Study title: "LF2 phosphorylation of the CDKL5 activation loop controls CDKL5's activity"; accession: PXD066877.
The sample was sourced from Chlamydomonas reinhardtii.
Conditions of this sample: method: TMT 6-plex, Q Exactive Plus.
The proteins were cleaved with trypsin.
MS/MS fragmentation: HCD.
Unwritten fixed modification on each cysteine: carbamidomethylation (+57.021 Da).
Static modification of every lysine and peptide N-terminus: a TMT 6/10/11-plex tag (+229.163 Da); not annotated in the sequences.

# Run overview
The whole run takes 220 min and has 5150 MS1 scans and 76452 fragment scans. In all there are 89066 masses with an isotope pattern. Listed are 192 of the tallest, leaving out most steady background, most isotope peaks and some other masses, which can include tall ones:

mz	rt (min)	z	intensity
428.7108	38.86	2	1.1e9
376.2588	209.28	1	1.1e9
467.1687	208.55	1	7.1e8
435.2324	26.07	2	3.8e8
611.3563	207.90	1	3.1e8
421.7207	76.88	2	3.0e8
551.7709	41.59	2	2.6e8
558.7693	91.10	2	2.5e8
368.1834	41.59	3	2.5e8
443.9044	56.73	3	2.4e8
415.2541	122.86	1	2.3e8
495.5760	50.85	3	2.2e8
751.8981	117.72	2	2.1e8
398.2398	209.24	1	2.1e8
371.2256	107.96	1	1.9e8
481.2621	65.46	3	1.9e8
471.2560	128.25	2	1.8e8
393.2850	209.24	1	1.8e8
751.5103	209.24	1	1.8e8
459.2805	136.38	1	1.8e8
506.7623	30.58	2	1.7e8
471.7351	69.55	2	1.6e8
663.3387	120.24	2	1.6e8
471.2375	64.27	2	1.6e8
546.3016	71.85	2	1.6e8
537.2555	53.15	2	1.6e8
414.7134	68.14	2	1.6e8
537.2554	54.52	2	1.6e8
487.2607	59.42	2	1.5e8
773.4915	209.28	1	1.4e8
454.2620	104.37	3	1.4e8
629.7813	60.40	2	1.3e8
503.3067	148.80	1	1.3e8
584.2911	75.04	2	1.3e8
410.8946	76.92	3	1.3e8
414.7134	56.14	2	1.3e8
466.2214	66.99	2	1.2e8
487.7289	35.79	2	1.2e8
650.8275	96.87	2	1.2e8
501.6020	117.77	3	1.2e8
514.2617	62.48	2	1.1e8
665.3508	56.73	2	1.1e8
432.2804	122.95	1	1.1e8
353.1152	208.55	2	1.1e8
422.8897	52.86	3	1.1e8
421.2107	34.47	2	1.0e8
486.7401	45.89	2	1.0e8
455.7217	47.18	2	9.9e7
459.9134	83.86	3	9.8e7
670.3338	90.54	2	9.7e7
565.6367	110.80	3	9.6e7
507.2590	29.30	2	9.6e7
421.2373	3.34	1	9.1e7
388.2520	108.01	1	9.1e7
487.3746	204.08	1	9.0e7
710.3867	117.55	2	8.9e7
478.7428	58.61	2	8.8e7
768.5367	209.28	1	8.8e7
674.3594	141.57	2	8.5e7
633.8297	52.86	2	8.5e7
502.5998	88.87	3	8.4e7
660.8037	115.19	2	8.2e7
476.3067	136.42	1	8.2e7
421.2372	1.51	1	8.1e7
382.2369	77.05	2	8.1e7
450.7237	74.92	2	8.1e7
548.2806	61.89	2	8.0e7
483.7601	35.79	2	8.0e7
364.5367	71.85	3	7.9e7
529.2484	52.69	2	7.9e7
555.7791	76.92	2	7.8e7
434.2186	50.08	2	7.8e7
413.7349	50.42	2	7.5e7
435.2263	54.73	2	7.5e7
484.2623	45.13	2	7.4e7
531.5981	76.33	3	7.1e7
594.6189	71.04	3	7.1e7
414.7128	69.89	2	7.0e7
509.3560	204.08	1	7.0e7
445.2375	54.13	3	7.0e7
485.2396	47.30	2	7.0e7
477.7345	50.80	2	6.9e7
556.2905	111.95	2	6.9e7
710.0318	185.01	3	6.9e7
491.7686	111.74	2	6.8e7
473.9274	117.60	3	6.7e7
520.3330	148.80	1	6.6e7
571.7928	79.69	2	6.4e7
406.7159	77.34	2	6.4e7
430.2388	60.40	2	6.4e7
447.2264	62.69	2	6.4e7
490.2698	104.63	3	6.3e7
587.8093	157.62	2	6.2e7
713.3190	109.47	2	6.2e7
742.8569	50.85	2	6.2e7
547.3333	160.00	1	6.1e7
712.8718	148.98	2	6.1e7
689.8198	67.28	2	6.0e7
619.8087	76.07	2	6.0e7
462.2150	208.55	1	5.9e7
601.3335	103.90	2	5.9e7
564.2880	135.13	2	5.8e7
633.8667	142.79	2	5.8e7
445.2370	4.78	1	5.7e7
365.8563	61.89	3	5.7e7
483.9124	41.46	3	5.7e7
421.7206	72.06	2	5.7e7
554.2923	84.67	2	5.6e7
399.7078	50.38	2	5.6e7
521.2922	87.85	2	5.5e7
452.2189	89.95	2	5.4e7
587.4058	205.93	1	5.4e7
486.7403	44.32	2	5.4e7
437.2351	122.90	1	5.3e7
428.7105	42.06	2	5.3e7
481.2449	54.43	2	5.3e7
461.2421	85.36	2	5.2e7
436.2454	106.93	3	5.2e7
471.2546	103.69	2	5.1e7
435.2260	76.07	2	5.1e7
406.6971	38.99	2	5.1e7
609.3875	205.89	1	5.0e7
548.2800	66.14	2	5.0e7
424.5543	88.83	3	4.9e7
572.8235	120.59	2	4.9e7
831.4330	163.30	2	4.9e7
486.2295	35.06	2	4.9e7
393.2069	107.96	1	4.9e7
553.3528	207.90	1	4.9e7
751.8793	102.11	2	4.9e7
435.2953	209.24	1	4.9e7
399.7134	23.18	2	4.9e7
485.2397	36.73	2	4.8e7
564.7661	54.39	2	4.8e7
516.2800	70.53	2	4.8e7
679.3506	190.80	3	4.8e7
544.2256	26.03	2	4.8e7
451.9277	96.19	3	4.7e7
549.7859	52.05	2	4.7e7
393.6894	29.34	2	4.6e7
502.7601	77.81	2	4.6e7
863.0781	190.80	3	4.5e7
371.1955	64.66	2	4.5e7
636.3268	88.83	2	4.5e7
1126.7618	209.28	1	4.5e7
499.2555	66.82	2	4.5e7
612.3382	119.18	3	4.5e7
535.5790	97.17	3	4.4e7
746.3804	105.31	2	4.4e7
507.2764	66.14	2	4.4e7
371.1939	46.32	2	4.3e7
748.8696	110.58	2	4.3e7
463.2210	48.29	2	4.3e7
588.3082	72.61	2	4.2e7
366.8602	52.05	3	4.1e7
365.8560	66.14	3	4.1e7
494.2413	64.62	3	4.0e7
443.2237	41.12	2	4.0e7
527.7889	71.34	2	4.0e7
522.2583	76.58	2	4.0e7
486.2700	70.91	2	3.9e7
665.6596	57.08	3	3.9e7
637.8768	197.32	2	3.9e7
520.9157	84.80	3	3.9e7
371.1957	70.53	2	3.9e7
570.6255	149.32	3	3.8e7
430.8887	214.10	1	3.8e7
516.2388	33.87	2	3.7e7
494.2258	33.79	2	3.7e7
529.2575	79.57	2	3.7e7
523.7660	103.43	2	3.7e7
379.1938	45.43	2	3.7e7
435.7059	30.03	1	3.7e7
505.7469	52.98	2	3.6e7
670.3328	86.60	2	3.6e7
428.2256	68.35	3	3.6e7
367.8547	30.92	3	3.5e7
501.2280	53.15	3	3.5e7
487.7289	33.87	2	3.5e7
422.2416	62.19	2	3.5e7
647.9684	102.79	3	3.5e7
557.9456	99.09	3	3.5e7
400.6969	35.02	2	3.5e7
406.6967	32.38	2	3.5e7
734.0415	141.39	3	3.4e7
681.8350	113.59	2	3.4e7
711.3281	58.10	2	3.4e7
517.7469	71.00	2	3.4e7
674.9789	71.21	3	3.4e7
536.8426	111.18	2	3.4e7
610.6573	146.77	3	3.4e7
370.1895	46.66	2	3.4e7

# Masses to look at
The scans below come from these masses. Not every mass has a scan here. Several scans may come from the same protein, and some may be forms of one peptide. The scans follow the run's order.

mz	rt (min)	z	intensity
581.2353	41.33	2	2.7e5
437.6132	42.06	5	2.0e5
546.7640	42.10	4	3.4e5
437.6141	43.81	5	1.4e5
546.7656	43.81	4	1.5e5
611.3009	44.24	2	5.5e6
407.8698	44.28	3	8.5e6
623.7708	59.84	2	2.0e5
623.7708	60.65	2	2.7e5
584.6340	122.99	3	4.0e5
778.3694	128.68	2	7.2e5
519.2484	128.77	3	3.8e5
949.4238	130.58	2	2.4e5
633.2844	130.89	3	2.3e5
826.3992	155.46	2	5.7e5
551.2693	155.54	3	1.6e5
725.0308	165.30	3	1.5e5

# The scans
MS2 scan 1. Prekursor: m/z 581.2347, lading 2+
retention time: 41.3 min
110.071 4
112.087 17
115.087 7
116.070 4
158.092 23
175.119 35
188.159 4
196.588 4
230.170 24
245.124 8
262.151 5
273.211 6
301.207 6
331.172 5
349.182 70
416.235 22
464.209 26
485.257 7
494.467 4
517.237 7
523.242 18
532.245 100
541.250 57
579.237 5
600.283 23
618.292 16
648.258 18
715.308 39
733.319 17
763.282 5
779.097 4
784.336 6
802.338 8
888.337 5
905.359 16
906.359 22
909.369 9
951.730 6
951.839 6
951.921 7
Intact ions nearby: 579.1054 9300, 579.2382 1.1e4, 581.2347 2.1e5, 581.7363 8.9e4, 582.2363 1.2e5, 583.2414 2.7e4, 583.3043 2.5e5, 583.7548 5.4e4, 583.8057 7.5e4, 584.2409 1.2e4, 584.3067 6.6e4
Explained peaks: y1 +R (175.119), y2 +S (262.151), y3 +S (349.182), y4 +D (464.209), y5 +D (579.237), b1 +A (301.207), b2 +D (416.235), y1-NH3 (158.092), y2-NH3 (245.124), y3-H2O (331.172), y6-H3PO4 (648.258), y7-H3PO4 (763.282), b3-H3PO4 (485.257), b4-H3PO4 (600.283), b5-H3PO4 (715.308), b6-H3PO4 (802.338), a1 (273.211), precursor-H3PO4²⁺ (532.245), Imm-R-NH3 (112.087), cleaved tag (230.170)
Assignment: ADS[+79.9663]DDSSR, probability 99%
Source protein: Vint domain-containing protein (CHLRE_12g558526v5, A0A2K3D5M6)

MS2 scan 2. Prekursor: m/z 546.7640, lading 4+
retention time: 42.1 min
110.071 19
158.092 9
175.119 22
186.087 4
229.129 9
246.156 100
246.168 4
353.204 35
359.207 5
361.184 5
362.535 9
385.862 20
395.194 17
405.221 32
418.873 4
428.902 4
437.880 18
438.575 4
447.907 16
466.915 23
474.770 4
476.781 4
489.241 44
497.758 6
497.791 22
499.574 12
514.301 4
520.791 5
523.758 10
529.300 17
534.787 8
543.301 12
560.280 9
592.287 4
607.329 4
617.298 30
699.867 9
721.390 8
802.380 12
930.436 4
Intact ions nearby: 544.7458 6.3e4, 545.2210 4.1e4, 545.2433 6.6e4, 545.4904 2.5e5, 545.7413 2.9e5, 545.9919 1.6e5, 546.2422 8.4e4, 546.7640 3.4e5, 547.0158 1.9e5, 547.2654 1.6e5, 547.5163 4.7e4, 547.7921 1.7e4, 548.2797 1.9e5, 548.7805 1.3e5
Explained peaks: y1 +R (175.119), y2 +A (246.156), y3 +D (361.184), y5 +GA (489.241), y6 +A (560.280), y7 +G (617.298), y10 +GGA (802.380), y12 +GA (930.436), b6²⁺ (523.758), b7²⁺ +H (592.287), b7³⁺ (395.194), b8³⁺ +A (418.873), b9³⁺ +G (437.880), b12³⁺ +AGG (499.574), y1-NH3 (158.092), y2-NH3 (229.129), b6-H3PO4²⁺ (474.770), b7-H3PO4²⁺ (543.301), b9-H3PO4²⁺ (607.329), b12-H3PO4²⁺ (699.867), int GAG (186.087), Imm-H (110.071)
Assignment: RHS[+79.9663]REAHAGAGGAGAGADAR, probability 99%
Source protein: Protein kinase domain-containing protein (CHLRE_10g434500v5, A0A2K3DA31)

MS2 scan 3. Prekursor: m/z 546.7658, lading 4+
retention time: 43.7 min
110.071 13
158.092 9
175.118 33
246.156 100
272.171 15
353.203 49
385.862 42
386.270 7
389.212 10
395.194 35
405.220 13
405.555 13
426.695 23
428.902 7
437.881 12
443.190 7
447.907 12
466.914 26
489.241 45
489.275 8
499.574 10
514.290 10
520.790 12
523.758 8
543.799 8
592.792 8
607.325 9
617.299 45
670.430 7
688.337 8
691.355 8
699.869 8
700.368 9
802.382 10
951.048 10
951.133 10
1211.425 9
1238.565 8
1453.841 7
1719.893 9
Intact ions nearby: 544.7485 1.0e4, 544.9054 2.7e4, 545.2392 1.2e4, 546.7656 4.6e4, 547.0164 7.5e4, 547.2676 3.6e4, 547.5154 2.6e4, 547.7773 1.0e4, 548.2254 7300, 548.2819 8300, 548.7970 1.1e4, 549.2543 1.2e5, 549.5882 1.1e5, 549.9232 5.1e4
Same precursor as scan 2, but 2 min later. Recurring here: that scan's b7³⁺, b9³⁺, b12³⁺, y1, y2, y5, y7 and y10.
Explained peaks: y1 +R (175.118), y2 +A (246.156), y5 +GAD (489.241), y7 +GA (617.299), y8 +A (688.337), y10 +GG (802.382), b1 +R (386.270), b6²⁺ (523.758), b7³⁺ +H (395.194), b9³⁺ +AG (437.881), b12³⁺ +AGG (499.574), y1-NH3 (158.092), b9-H3PO4²⁺ (607.325), b12-H3PO4²⁺ (699.869), Imm-H (110.071), b12-H3PO4²⁺ 13C (700.368)
Assignment: RHS[+79.9663]REAHAGAGGAGAGADAR, probability 99%
Source protein: Protein kinase domain-containing protein (CHLRE_10g434500v5, A0A2K3DA31)

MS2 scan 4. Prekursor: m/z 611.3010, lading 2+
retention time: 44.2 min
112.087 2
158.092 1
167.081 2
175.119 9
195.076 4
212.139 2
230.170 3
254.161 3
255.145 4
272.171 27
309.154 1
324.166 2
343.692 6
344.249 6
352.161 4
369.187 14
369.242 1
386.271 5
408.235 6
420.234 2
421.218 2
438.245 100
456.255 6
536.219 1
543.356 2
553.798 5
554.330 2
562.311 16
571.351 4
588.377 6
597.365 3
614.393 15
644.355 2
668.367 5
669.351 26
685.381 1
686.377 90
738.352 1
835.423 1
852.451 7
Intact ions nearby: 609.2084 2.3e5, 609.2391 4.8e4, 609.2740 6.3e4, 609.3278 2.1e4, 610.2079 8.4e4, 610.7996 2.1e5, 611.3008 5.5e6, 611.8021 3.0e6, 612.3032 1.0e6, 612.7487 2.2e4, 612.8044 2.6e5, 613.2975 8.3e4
Explained peaks: y1 +R (175.119), y2 +P (272.171), y4 +PS[+79.9663] (536.219), b1 +R (386.271), b4 +GGA (571.351), b5 +D (686.377), b5²⁺ (343.692), y1-NH3 (158.092), y2-H2O (254.161), y2-NH3 (255.145), y4-H3PO4 (438.245), y8-H3PO4 (738.352), b5-H2O (668.367), b5-NH3 (669.351), b7-H3PO4 (852.451), a4 (543.356), precursor-H3PO4²⁺ (562.311), Imm-R-NH3 (112.087), cleaved tag (230.170)
Assignment: RGGADPS[+79.9663]PR, probability 99%
Source protein: Protein kinase domain-containing protein (CHLRE_10g434500v5, A0A2K3DA31)

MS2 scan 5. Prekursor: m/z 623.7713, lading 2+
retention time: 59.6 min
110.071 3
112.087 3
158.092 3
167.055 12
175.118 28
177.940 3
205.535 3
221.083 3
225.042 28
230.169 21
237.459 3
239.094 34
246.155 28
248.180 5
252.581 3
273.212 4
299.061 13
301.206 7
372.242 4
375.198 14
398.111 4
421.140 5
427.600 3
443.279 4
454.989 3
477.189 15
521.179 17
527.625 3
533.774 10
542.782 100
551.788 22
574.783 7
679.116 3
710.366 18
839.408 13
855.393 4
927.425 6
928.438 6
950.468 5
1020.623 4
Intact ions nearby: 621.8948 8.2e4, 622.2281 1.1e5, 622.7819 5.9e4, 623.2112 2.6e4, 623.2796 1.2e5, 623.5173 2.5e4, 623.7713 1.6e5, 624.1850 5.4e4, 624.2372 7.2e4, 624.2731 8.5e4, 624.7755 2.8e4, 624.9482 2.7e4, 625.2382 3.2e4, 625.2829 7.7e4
Explained peaks: y1 +R (175.118), y2 +A (246.155), y3 +E (375.198), b1 +A (301.206), b2 +A (372.242), b3 +A (443.279), y1-NH3 (158.092), a1 (273.212), precursor-H3PO4²⁺ (574.783), Imm-R-NH3 (112.087), cleaved tag (230.169)
Assignment: AAAS[+79.9663]M[+15.9949]DEAR, probability 99%
Source protein: Phosphoglycerate mutase (CHLRE_10g460300v5, A0A2K3DBT3)

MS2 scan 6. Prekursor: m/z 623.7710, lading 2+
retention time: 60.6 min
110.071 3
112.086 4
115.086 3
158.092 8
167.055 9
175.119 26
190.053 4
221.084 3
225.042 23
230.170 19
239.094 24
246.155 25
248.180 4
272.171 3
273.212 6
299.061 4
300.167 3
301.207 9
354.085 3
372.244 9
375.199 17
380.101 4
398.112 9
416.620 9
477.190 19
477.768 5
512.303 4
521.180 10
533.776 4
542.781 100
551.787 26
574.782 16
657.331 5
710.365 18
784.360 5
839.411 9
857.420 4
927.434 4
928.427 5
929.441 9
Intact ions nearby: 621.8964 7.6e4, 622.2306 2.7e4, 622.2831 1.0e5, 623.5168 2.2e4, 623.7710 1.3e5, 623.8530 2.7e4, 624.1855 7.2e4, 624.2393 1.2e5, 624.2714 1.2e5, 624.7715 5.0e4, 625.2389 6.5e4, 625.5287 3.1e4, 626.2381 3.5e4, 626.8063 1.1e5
The same precursor as scan 5. The peaks in common include scan 5's b1, b2, y1, y2 and y3.
Explained peaks: y1 +R (175.119), y2 +A (246.155), y3 +E (375.199), b1 +A (301.207), b2 +A (372.244), y1-NH3 (158.092), b4-H3PO4 (512.303), a1 (273.212), precursor-H3PO4²⁺ (574.782), Imm-R-NH3 (112.086), cleaved tag (230.170)
Assignment: AAAS[+79.9663]M[+15.9949]DEAR, probability 99%
Source protein: Phosphoglycerate mutase (CHLRE_10g460300v5, A0A2K3DBT3)

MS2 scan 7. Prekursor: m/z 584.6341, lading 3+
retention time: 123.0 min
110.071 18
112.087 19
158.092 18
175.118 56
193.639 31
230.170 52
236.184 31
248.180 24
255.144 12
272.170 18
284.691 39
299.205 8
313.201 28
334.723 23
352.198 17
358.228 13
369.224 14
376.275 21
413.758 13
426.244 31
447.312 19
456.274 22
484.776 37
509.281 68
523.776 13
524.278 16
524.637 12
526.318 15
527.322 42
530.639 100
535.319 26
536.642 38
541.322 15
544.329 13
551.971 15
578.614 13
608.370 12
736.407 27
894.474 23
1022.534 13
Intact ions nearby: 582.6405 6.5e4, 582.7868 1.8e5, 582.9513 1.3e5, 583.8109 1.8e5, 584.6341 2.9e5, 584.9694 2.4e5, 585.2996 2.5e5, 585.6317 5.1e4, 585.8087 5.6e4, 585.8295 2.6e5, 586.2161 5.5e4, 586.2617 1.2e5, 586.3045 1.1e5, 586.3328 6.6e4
Explained peaks: y1 +R (175.118), y2 +P (272.170), y3 +P (369.224), y4 +G (426.244), b1²⁺ +R (193.639), y1-NH3 (158.092), y2-NH3 (255.144), y3-NH3 (352.198), y5-CH4SO (509.281), y8-CH4SO (736.407), y10-CH4SO (894.474), y12-CH4SO (1022.534), b3-H3PO4²⁺ (284.691), b4-H3PO4²⁺ (313.201), b9-H3PO4²⁺ (484.776), b10-H3PO4²⁺ (541.322), precursor-H3PO4³⁺ (551.971), Imm-R-NH3 (112.087), cleaved tag (230.170)
Assignment: RLS[+79.9663]GAGTGGIM[+15.9949]GPPR, probability 98%
Source protein: Uncharacterized protein (CHLRE_05g239600v5, A0A2K3DT41)

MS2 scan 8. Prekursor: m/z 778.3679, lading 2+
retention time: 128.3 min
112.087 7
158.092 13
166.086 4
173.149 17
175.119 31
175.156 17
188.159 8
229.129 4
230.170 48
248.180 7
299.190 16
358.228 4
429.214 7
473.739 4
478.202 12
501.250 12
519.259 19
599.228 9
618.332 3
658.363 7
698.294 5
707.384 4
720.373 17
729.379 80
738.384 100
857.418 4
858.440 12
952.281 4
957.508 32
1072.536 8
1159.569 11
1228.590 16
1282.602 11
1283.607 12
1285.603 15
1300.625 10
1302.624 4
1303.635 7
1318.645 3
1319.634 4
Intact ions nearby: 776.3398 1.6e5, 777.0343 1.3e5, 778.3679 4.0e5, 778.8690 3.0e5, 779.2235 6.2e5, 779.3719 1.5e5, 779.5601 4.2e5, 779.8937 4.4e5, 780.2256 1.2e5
Explained peaks: y1 +R (175.119), y8 (658.363), y10 +EA (858.440), y11 +V (957.508), y12 +D (1072.536), y13 +S (1159.569), b3 +S[+79.9663]SD (599.228), b4 +V (698.294), y1-NH3 (158.092), y2-NH3 (229.129), b3-H3PO4 (501.250), b7-H3PO4 (857.418), precursor-H3PO4²⁺ (729.379), Imm-R-NH3 (112.087), cleaved tag (230.170)
Assignment: S[+79.9663]SDVEAGAAAAAAR, probability 99%
Source protein: Protein kinase domain-containing protein (CHLRE_10g434500v5, A0A2K3DA31)

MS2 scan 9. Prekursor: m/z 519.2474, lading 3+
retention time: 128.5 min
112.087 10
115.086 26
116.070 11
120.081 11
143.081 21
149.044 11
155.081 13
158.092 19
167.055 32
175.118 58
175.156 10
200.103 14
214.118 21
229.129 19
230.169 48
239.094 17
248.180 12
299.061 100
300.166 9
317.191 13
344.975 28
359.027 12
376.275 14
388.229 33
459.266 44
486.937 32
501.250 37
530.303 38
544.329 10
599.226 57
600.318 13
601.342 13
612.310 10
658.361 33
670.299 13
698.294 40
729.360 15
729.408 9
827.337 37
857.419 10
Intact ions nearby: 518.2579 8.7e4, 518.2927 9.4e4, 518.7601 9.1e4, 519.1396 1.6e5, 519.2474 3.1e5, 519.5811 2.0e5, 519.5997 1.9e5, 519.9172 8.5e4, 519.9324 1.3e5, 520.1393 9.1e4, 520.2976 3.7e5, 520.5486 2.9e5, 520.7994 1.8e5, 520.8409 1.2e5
Same neutral mass as scan 8, in a different charge state and at about the same time. A modification may sit on another residue here, which would move the fragments between the two sites. Recurring here: that scan's b3, b4, y1 and y8.
Explained peaks: y1 +R (175.118), y3 +AA (317.191), y4 +A (388.229), y5 +A (459.266), y6 +A (530.303), y7 +A (601.342), y8 +G (658.361), b3 +SS[+79.9663]D (599.226), b4 +V (698.294), b5 +E (827.337), y1-NH3 (158.092), y2-NH3 (229.129), y3-NH3 (300.166), b3-H3PO4 (501.250), b4-H3PO4 (600.318), b5-H3PO4 (729.360), b7-H3PO4 (857.419), a4 (670.299), int AA-CO (115.086), int AA (143.081), int AGA (200.103), int AAA (214.118), Imm-R-NH3 (112.087), cleaved tag (230.169)
Assignment: SS[+79.9663]DVEAGAAAAAAR, probability 75%; S[+79.9663]SDVEAGAAAAAAR, probability 20%
Source protein: Protein kinase domain-containing protein (CHLRE_10g434500v5, A0A2K3DA31)

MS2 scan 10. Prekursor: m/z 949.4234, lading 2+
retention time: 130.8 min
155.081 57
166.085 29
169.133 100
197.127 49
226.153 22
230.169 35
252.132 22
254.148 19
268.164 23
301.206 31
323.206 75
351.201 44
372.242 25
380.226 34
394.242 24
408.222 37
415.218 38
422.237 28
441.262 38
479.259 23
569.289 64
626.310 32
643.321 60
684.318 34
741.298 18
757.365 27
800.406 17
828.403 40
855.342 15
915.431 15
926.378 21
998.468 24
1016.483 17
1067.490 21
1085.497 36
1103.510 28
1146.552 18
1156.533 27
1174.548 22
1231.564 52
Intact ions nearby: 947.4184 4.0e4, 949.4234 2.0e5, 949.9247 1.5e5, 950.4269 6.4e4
Explained peaks: y4 (415.218), y6 +PG (569.289), y7 +G (626.310), b1 +A (301.206), b2 +A (372.242), b5 +S[+79.9663]SD (741.298), b7 +GG (855.342), b8 +A (926.378), b3-H3PO4 (441.262), b5-H3PO4 (643.321), b7-H3PO4 (757.365), b8-H3PO4 (828.403), b9-H3PO4 (915.431), b10-H3PO4 (1016.483), b11-H3PO4 (1103.510), b12-H3PO4 (1174.548), b13-H3PO4 (1231.564), int GP (155.081), int PV-CO (169.133), int PV (197.127), int PGP (252.132), int GPV (254.148), int PVA (268.164), int PGPV (351.201), int PGPVA (422.237), cleaved tag (230.169)
Assignment: AAS[+79.9663]SDGGASTSAGPGPVAE, probability 90%; AASS[+79.9663]DGGASTSAGPGPVAE, probability 10%
Source protein: Protein kinase domain-containing protein (CHLRE_10g434500v5, A0A2K3DA31)

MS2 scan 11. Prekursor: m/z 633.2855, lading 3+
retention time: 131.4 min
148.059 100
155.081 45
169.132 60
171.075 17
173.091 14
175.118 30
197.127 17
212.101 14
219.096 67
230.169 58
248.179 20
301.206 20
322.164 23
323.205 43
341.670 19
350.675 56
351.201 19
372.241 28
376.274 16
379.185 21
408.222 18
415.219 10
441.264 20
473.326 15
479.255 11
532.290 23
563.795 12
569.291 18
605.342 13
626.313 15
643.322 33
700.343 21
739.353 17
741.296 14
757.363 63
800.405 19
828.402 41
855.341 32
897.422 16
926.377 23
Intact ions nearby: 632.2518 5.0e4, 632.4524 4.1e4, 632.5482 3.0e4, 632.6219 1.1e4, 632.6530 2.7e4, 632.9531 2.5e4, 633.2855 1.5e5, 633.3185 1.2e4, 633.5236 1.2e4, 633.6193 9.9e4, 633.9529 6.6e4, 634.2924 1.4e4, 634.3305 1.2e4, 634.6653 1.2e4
The same neutral mass as scan 10, in a different charge state. Shared peaks include that scan's b1, b2, b5, b7, b8, y4, y6 and y7.
Explained peaks: y1 +E (148.059), y2 +A (219.096), y4 +PV (415.219), y6 +PG (569.291), y7 +G (626.313), b1 +A (301.206), b2 +A (372.241), b5 +S[+79.9663]SD (741.296), b7 +GG (855.341), b8 +A (926.377), b3-H3PO4 (441.264), b5-H3PO4 (643.322), b6-H3PO4 (700.343), b7-H3PO4 (757.363), b8-H3PO4 (828.402), int GP (155.081), int PV-CO (169.132), int PV (197.127), int GPG (212.101), int PGPV (351.201), cleaved tag (230.169)
Assignment: AAS[+79.9663]SDGGASTSAGPGPVAE, probability 75%; AASS[+79.9663]DGGASTSAGPGPVAE, probability 25%
Source protein: Protein kinase domain-containing protein (CHLRE_10g434500v5, A0A2K3DA31)

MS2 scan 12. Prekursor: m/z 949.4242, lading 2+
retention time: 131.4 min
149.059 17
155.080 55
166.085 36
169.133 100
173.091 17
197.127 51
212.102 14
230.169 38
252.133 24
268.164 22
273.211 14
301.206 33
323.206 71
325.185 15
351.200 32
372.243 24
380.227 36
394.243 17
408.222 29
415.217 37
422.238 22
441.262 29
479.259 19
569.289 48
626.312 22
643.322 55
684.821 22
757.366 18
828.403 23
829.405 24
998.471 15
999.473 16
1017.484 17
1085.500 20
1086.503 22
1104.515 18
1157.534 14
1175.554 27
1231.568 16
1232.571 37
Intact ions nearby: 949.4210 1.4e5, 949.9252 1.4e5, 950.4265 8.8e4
The same precursor as scan 10. Shared peaks include that scan's b1, b2, y4, y6 and y7.
Explained peaks: y4 (415.217), y6 +PG (569.289), y7 +G (626.312), y14 (1157.534), b1 +A (301.206), b2 +A (372.243), b3-H3PO4 (441.262), b5-H3PO4 (643.322), b7-H3PO4 (757.366), b8-H3PO4 (828.403), b13-H3PO4 (1231.568), a1 (273.211), int GPG (212.102), int PGP (252.133), int PVA (268.164), int GPVA (325.185), int PGPV (351.200), int PGPVA (422.238), cleaved tag (230.169), b8-H3PO4 13C (829.405)
Assignment: AAS[+79.9663]SDGGASTSAGPGPVAE, probability 75%; AASS[+79.9663]DGGASTSAGPGPVAE, probability 25%
Source protein: Protein kinase domain-containing protein (CHLRE_10g434500v5, A0A2K3DA31)

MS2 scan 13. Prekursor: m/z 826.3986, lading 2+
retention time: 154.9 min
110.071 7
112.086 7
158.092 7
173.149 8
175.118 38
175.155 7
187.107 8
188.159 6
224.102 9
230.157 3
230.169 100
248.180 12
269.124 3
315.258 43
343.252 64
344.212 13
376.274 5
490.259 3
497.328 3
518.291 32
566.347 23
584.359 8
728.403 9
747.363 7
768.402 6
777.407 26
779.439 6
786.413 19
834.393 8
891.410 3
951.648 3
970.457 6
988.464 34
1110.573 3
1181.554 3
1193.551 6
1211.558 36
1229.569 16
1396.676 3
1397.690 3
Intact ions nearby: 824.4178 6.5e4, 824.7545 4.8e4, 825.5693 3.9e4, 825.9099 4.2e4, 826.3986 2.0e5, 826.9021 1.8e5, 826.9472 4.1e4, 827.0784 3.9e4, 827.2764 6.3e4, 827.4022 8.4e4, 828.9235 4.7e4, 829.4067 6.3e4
Explained peaks: y1 +R (175.118), y4 +TLE (518.291), y7 +GGD (747.363), y8 +S (834.393), y9 +G (891.410), y10 +P (988.464), b1 +L (343.252), b3 +PG (497.328), y1-NH3 (158.092), y10-H2O (970.457), y13-H3PO4 (1211.558), b4-H3PO4 (566.347), a1 (315.258), precursor-H3PO4²⁺ (777.407), Imm-R-NH3 (112.086), cleaved tag (230.169)
Assignment: LPGS[+79.9663]PGSGGDTLER, probability 99%
Source protein: Protein kinase domain-containing protein (CHLRE_10g434500v5, A0A2K3DA31)

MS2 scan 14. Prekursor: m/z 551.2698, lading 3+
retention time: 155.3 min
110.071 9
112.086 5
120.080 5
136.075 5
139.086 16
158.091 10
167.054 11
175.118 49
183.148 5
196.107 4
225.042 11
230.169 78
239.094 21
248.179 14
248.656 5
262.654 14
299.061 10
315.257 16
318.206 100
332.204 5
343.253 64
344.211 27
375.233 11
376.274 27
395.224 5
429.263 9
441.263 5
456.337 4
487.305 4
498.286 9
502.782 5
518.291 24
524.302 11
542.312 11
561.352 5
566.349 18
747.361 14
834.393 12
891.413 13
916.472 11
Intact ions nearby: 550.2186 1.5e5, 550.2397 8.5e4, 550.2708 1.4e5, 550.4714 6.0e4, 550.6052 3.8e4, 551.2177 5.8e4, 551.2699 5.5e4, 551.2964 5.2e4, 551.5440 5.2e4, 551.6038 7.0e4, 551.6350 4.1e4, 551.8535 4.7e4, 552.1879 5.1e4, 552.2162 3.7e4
Same neutral mass as scan 13, in a different charge state and at about the same time. Recurring here: scan 13's b1, y1, y4, y7, y8 and y9.
Explained peaks: y1 +R (175.118), y4 +TLE (518.291), y7 +GGD (747.361), y8 +S (834.393), y9 +G (891.413), b1 +L (343.253), y1-NH3 (158.091), b4-H3PO4 (566.349), a1 (315.257), Imm-R-NH3 (112.086), cleaved tag (230.169)
Assignment: LPGS[+79.9663]PGSGGDTLER, probability 99%
Source protein: Protein kinase domain-containing protein (CHLRE_10g434500v5, A0A2K3DA31)

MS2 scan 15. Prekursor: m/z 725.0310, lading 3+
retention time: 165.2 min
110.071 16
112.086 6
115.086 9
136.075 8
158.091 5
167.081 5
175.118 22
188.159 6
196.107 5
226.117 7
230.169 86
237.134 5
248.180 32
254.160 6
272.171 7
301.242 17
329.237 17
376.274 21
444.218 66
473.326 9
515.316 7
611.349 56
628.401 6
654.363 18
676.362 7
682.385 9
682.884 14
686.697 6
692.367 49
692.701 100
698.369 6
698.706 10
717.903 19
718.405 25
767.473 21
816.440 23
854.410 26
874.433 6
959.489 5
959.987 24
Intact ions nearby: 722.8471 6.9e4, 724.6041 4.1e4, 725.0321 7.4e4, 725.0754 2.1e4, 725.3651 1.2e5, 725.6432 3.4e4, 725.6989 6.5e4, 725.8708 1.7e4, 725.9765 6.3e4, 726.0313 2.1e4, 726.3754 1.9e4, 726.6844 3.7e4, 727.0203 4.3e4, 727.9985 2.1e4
Explained peaks: y4 (444.218), b1 +V (329.237), b2 +W (515.316), b3 +L (628.401), b8²⁺ (611.349), b10²⁺ +AA (682.385), b11²⁺ +A (717.903), y10-H3PO4 (854.410), b4-NH3 (767.473), b14-H3PO4²⁺ (816.440), a1 (301.242), precursor-H3PO4³⁺ (692.367), int PQ (226.117), int RP (254.160), Imm-R-NH3 (112.086), cleaved tag (230.169), b10²⁺ 13C (682.884), precursor-H3PO4³⁺ 13C (692.701), b11²⁺ 13C (718.405)
Assignment: VWLRPQPDAAAAGS[+79.9663]PRGD, probability 90%
Source protein: Uncharacterized protein (CHLRE_03g172200v5, A0A2K3DX62)

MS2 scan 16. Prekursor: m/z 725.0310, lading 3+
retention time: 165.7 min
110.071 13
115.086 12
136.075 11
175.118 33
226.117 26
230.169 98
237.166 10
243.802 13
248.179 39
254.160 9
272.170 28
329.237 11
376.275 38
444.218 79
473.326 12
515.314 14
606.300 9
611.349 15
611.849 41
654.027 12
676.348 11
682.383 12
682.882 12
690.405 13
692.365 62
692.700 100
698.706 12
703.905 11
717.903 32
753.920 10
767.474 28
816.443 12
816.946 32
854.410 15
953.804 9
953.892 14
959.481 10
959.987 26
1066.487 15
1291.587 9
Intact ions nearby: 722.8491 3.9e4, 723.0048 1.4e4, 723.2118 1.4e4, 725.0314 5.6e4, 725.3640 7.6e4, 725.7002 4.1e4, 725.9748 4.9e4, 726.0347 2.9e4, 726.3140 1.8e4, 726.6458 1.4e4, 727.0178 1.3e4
The same precursor as scan 15. The peaks in common include that scan's b1, b2, b8²⁺, b10²⁺, b11²⁺ and y4.
Explained peaks: y4 (444.218), b1 +V (329.237), b2 +W (515.314), b8²⁺ (611.349), b10²⁺ +AA (682.383), b11²⁺ +A (717.903), y10-H3PO4 (854.410), y12-H3PO4 (1066.487), y14-H3PO4 (1291.587), b4-NH3 (767.474), b14-H3PO4²⁺ (816.443), precursor-H3PO4³⁺ (692.365), cleaved tag (230.169), b10²⁺ 13C (682.882), precursor-H3PO4³⁺ 13C (692.700)
Assignment: VWLRPQPDAAAAGS[+79.9663]PRGD, probability 90%
Source protein: Uncharacterized protein (CHLRE_03g172200v5, A0A2K3DX62)

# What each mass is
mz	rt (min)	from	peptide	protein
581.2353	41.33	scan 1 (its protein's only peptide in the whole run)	ADS[+79.9663]DDSSR	Vint domain-containing protein (A0A2K3D5M6) (rests on one peptide)
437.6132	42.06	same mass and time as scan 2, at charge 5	RHS[+79.9663]REAHAGAGGAGAGADAR	Protein kinase domain-containing protein (A0A2K3DA31)
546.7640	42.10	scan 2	RHS[+79.9663]REAHAGAGGAGAGADAR	Protein kinase domain-containing protein (A0A2K3DA31)
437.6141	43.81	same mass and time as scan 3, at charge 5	RHS[+79.9663]REAHAGAGGAGAGADAR	Protein kinase domain-containing protein (A0A2K3DA31)
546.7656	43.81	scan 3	RHS[+79.9663]REAHAGAGGAGAGADAR	Protein kinase domain-containing protein (A0A2K3DA31)
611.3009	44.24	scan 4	RGGADPS[+79.9663]PR	Protein kinase domain-containing protein (A0A2K3DA31)
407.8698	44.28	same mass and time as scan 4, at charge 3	RGGADPS[+79.9663]PR	Protein kinase domain-containing protein (A0A2K3DA31)
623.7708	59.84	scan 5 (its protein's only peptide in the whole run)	AAAS[+79.9663]M[+15.9949]DEAR	Phosphoglycerate mutase (A0A2K3DBT3) (rests on one peptide)
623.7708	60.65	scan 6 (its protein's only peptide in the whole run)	AAAS[+79.9663]M[+15.9949]DEAR	Phosphoglycerate mutase (A0A2K3DBT3) (rests on one peptide)
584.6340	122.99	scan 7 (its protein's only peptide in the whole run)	RLS[+79.9663]GAGTGGIM[+15.9949]GPPR	Uncharacterized protein (A0A2K3DT41) (rests on one peptide)
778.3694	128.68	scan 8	S[+79.9663]SDVEAGAAAAAAR	Protein kinase domain-containing protein (A0A2K3DA31)
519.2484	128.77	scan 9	SS[+79.9663]DVEAGAAAAAAR (site uncertain)	Protein kinase domain-containing protein (A0A2K3DA31)
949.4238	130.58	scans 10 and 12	AAS[+79.9663]SDGGASTSAGPGPVAE (site uncertain)	Protein kinase domain-containing protein (A0A2K3DA31)
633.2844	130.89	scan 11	AAS[+79.9663]SDGGASTSAGPGPVAE (site uncertain)	Protein kinase domain-containing protein (A0A2K3DA31)
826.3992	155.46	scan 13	LPGS[+79.9663]PGSGGDTLER	Protein kinase domain-containing protein (A0A2K3DA31)
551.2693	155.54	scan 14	LPGS[+79.9663]PGSGGDTLER	Protein kinase domain-containing protein (A0A2K3DA31)
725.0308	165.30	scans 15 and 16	VWLRPQPDAAAAGS[+79.9663]PRGD	Uncharacterized protein (A0A2K3DX62)

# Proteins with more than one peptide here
- Scans 2, 3, 4, 8, 9, 10, 11, 12, 13 and 14: 5 peptides of Protein kinase domain-containing protein (CHLRE_10g434500v5, A0A2K3DA31). These scans cover residues 783-796, 919-937, 1064-1072 and 1296-1329 of its 1334 residues.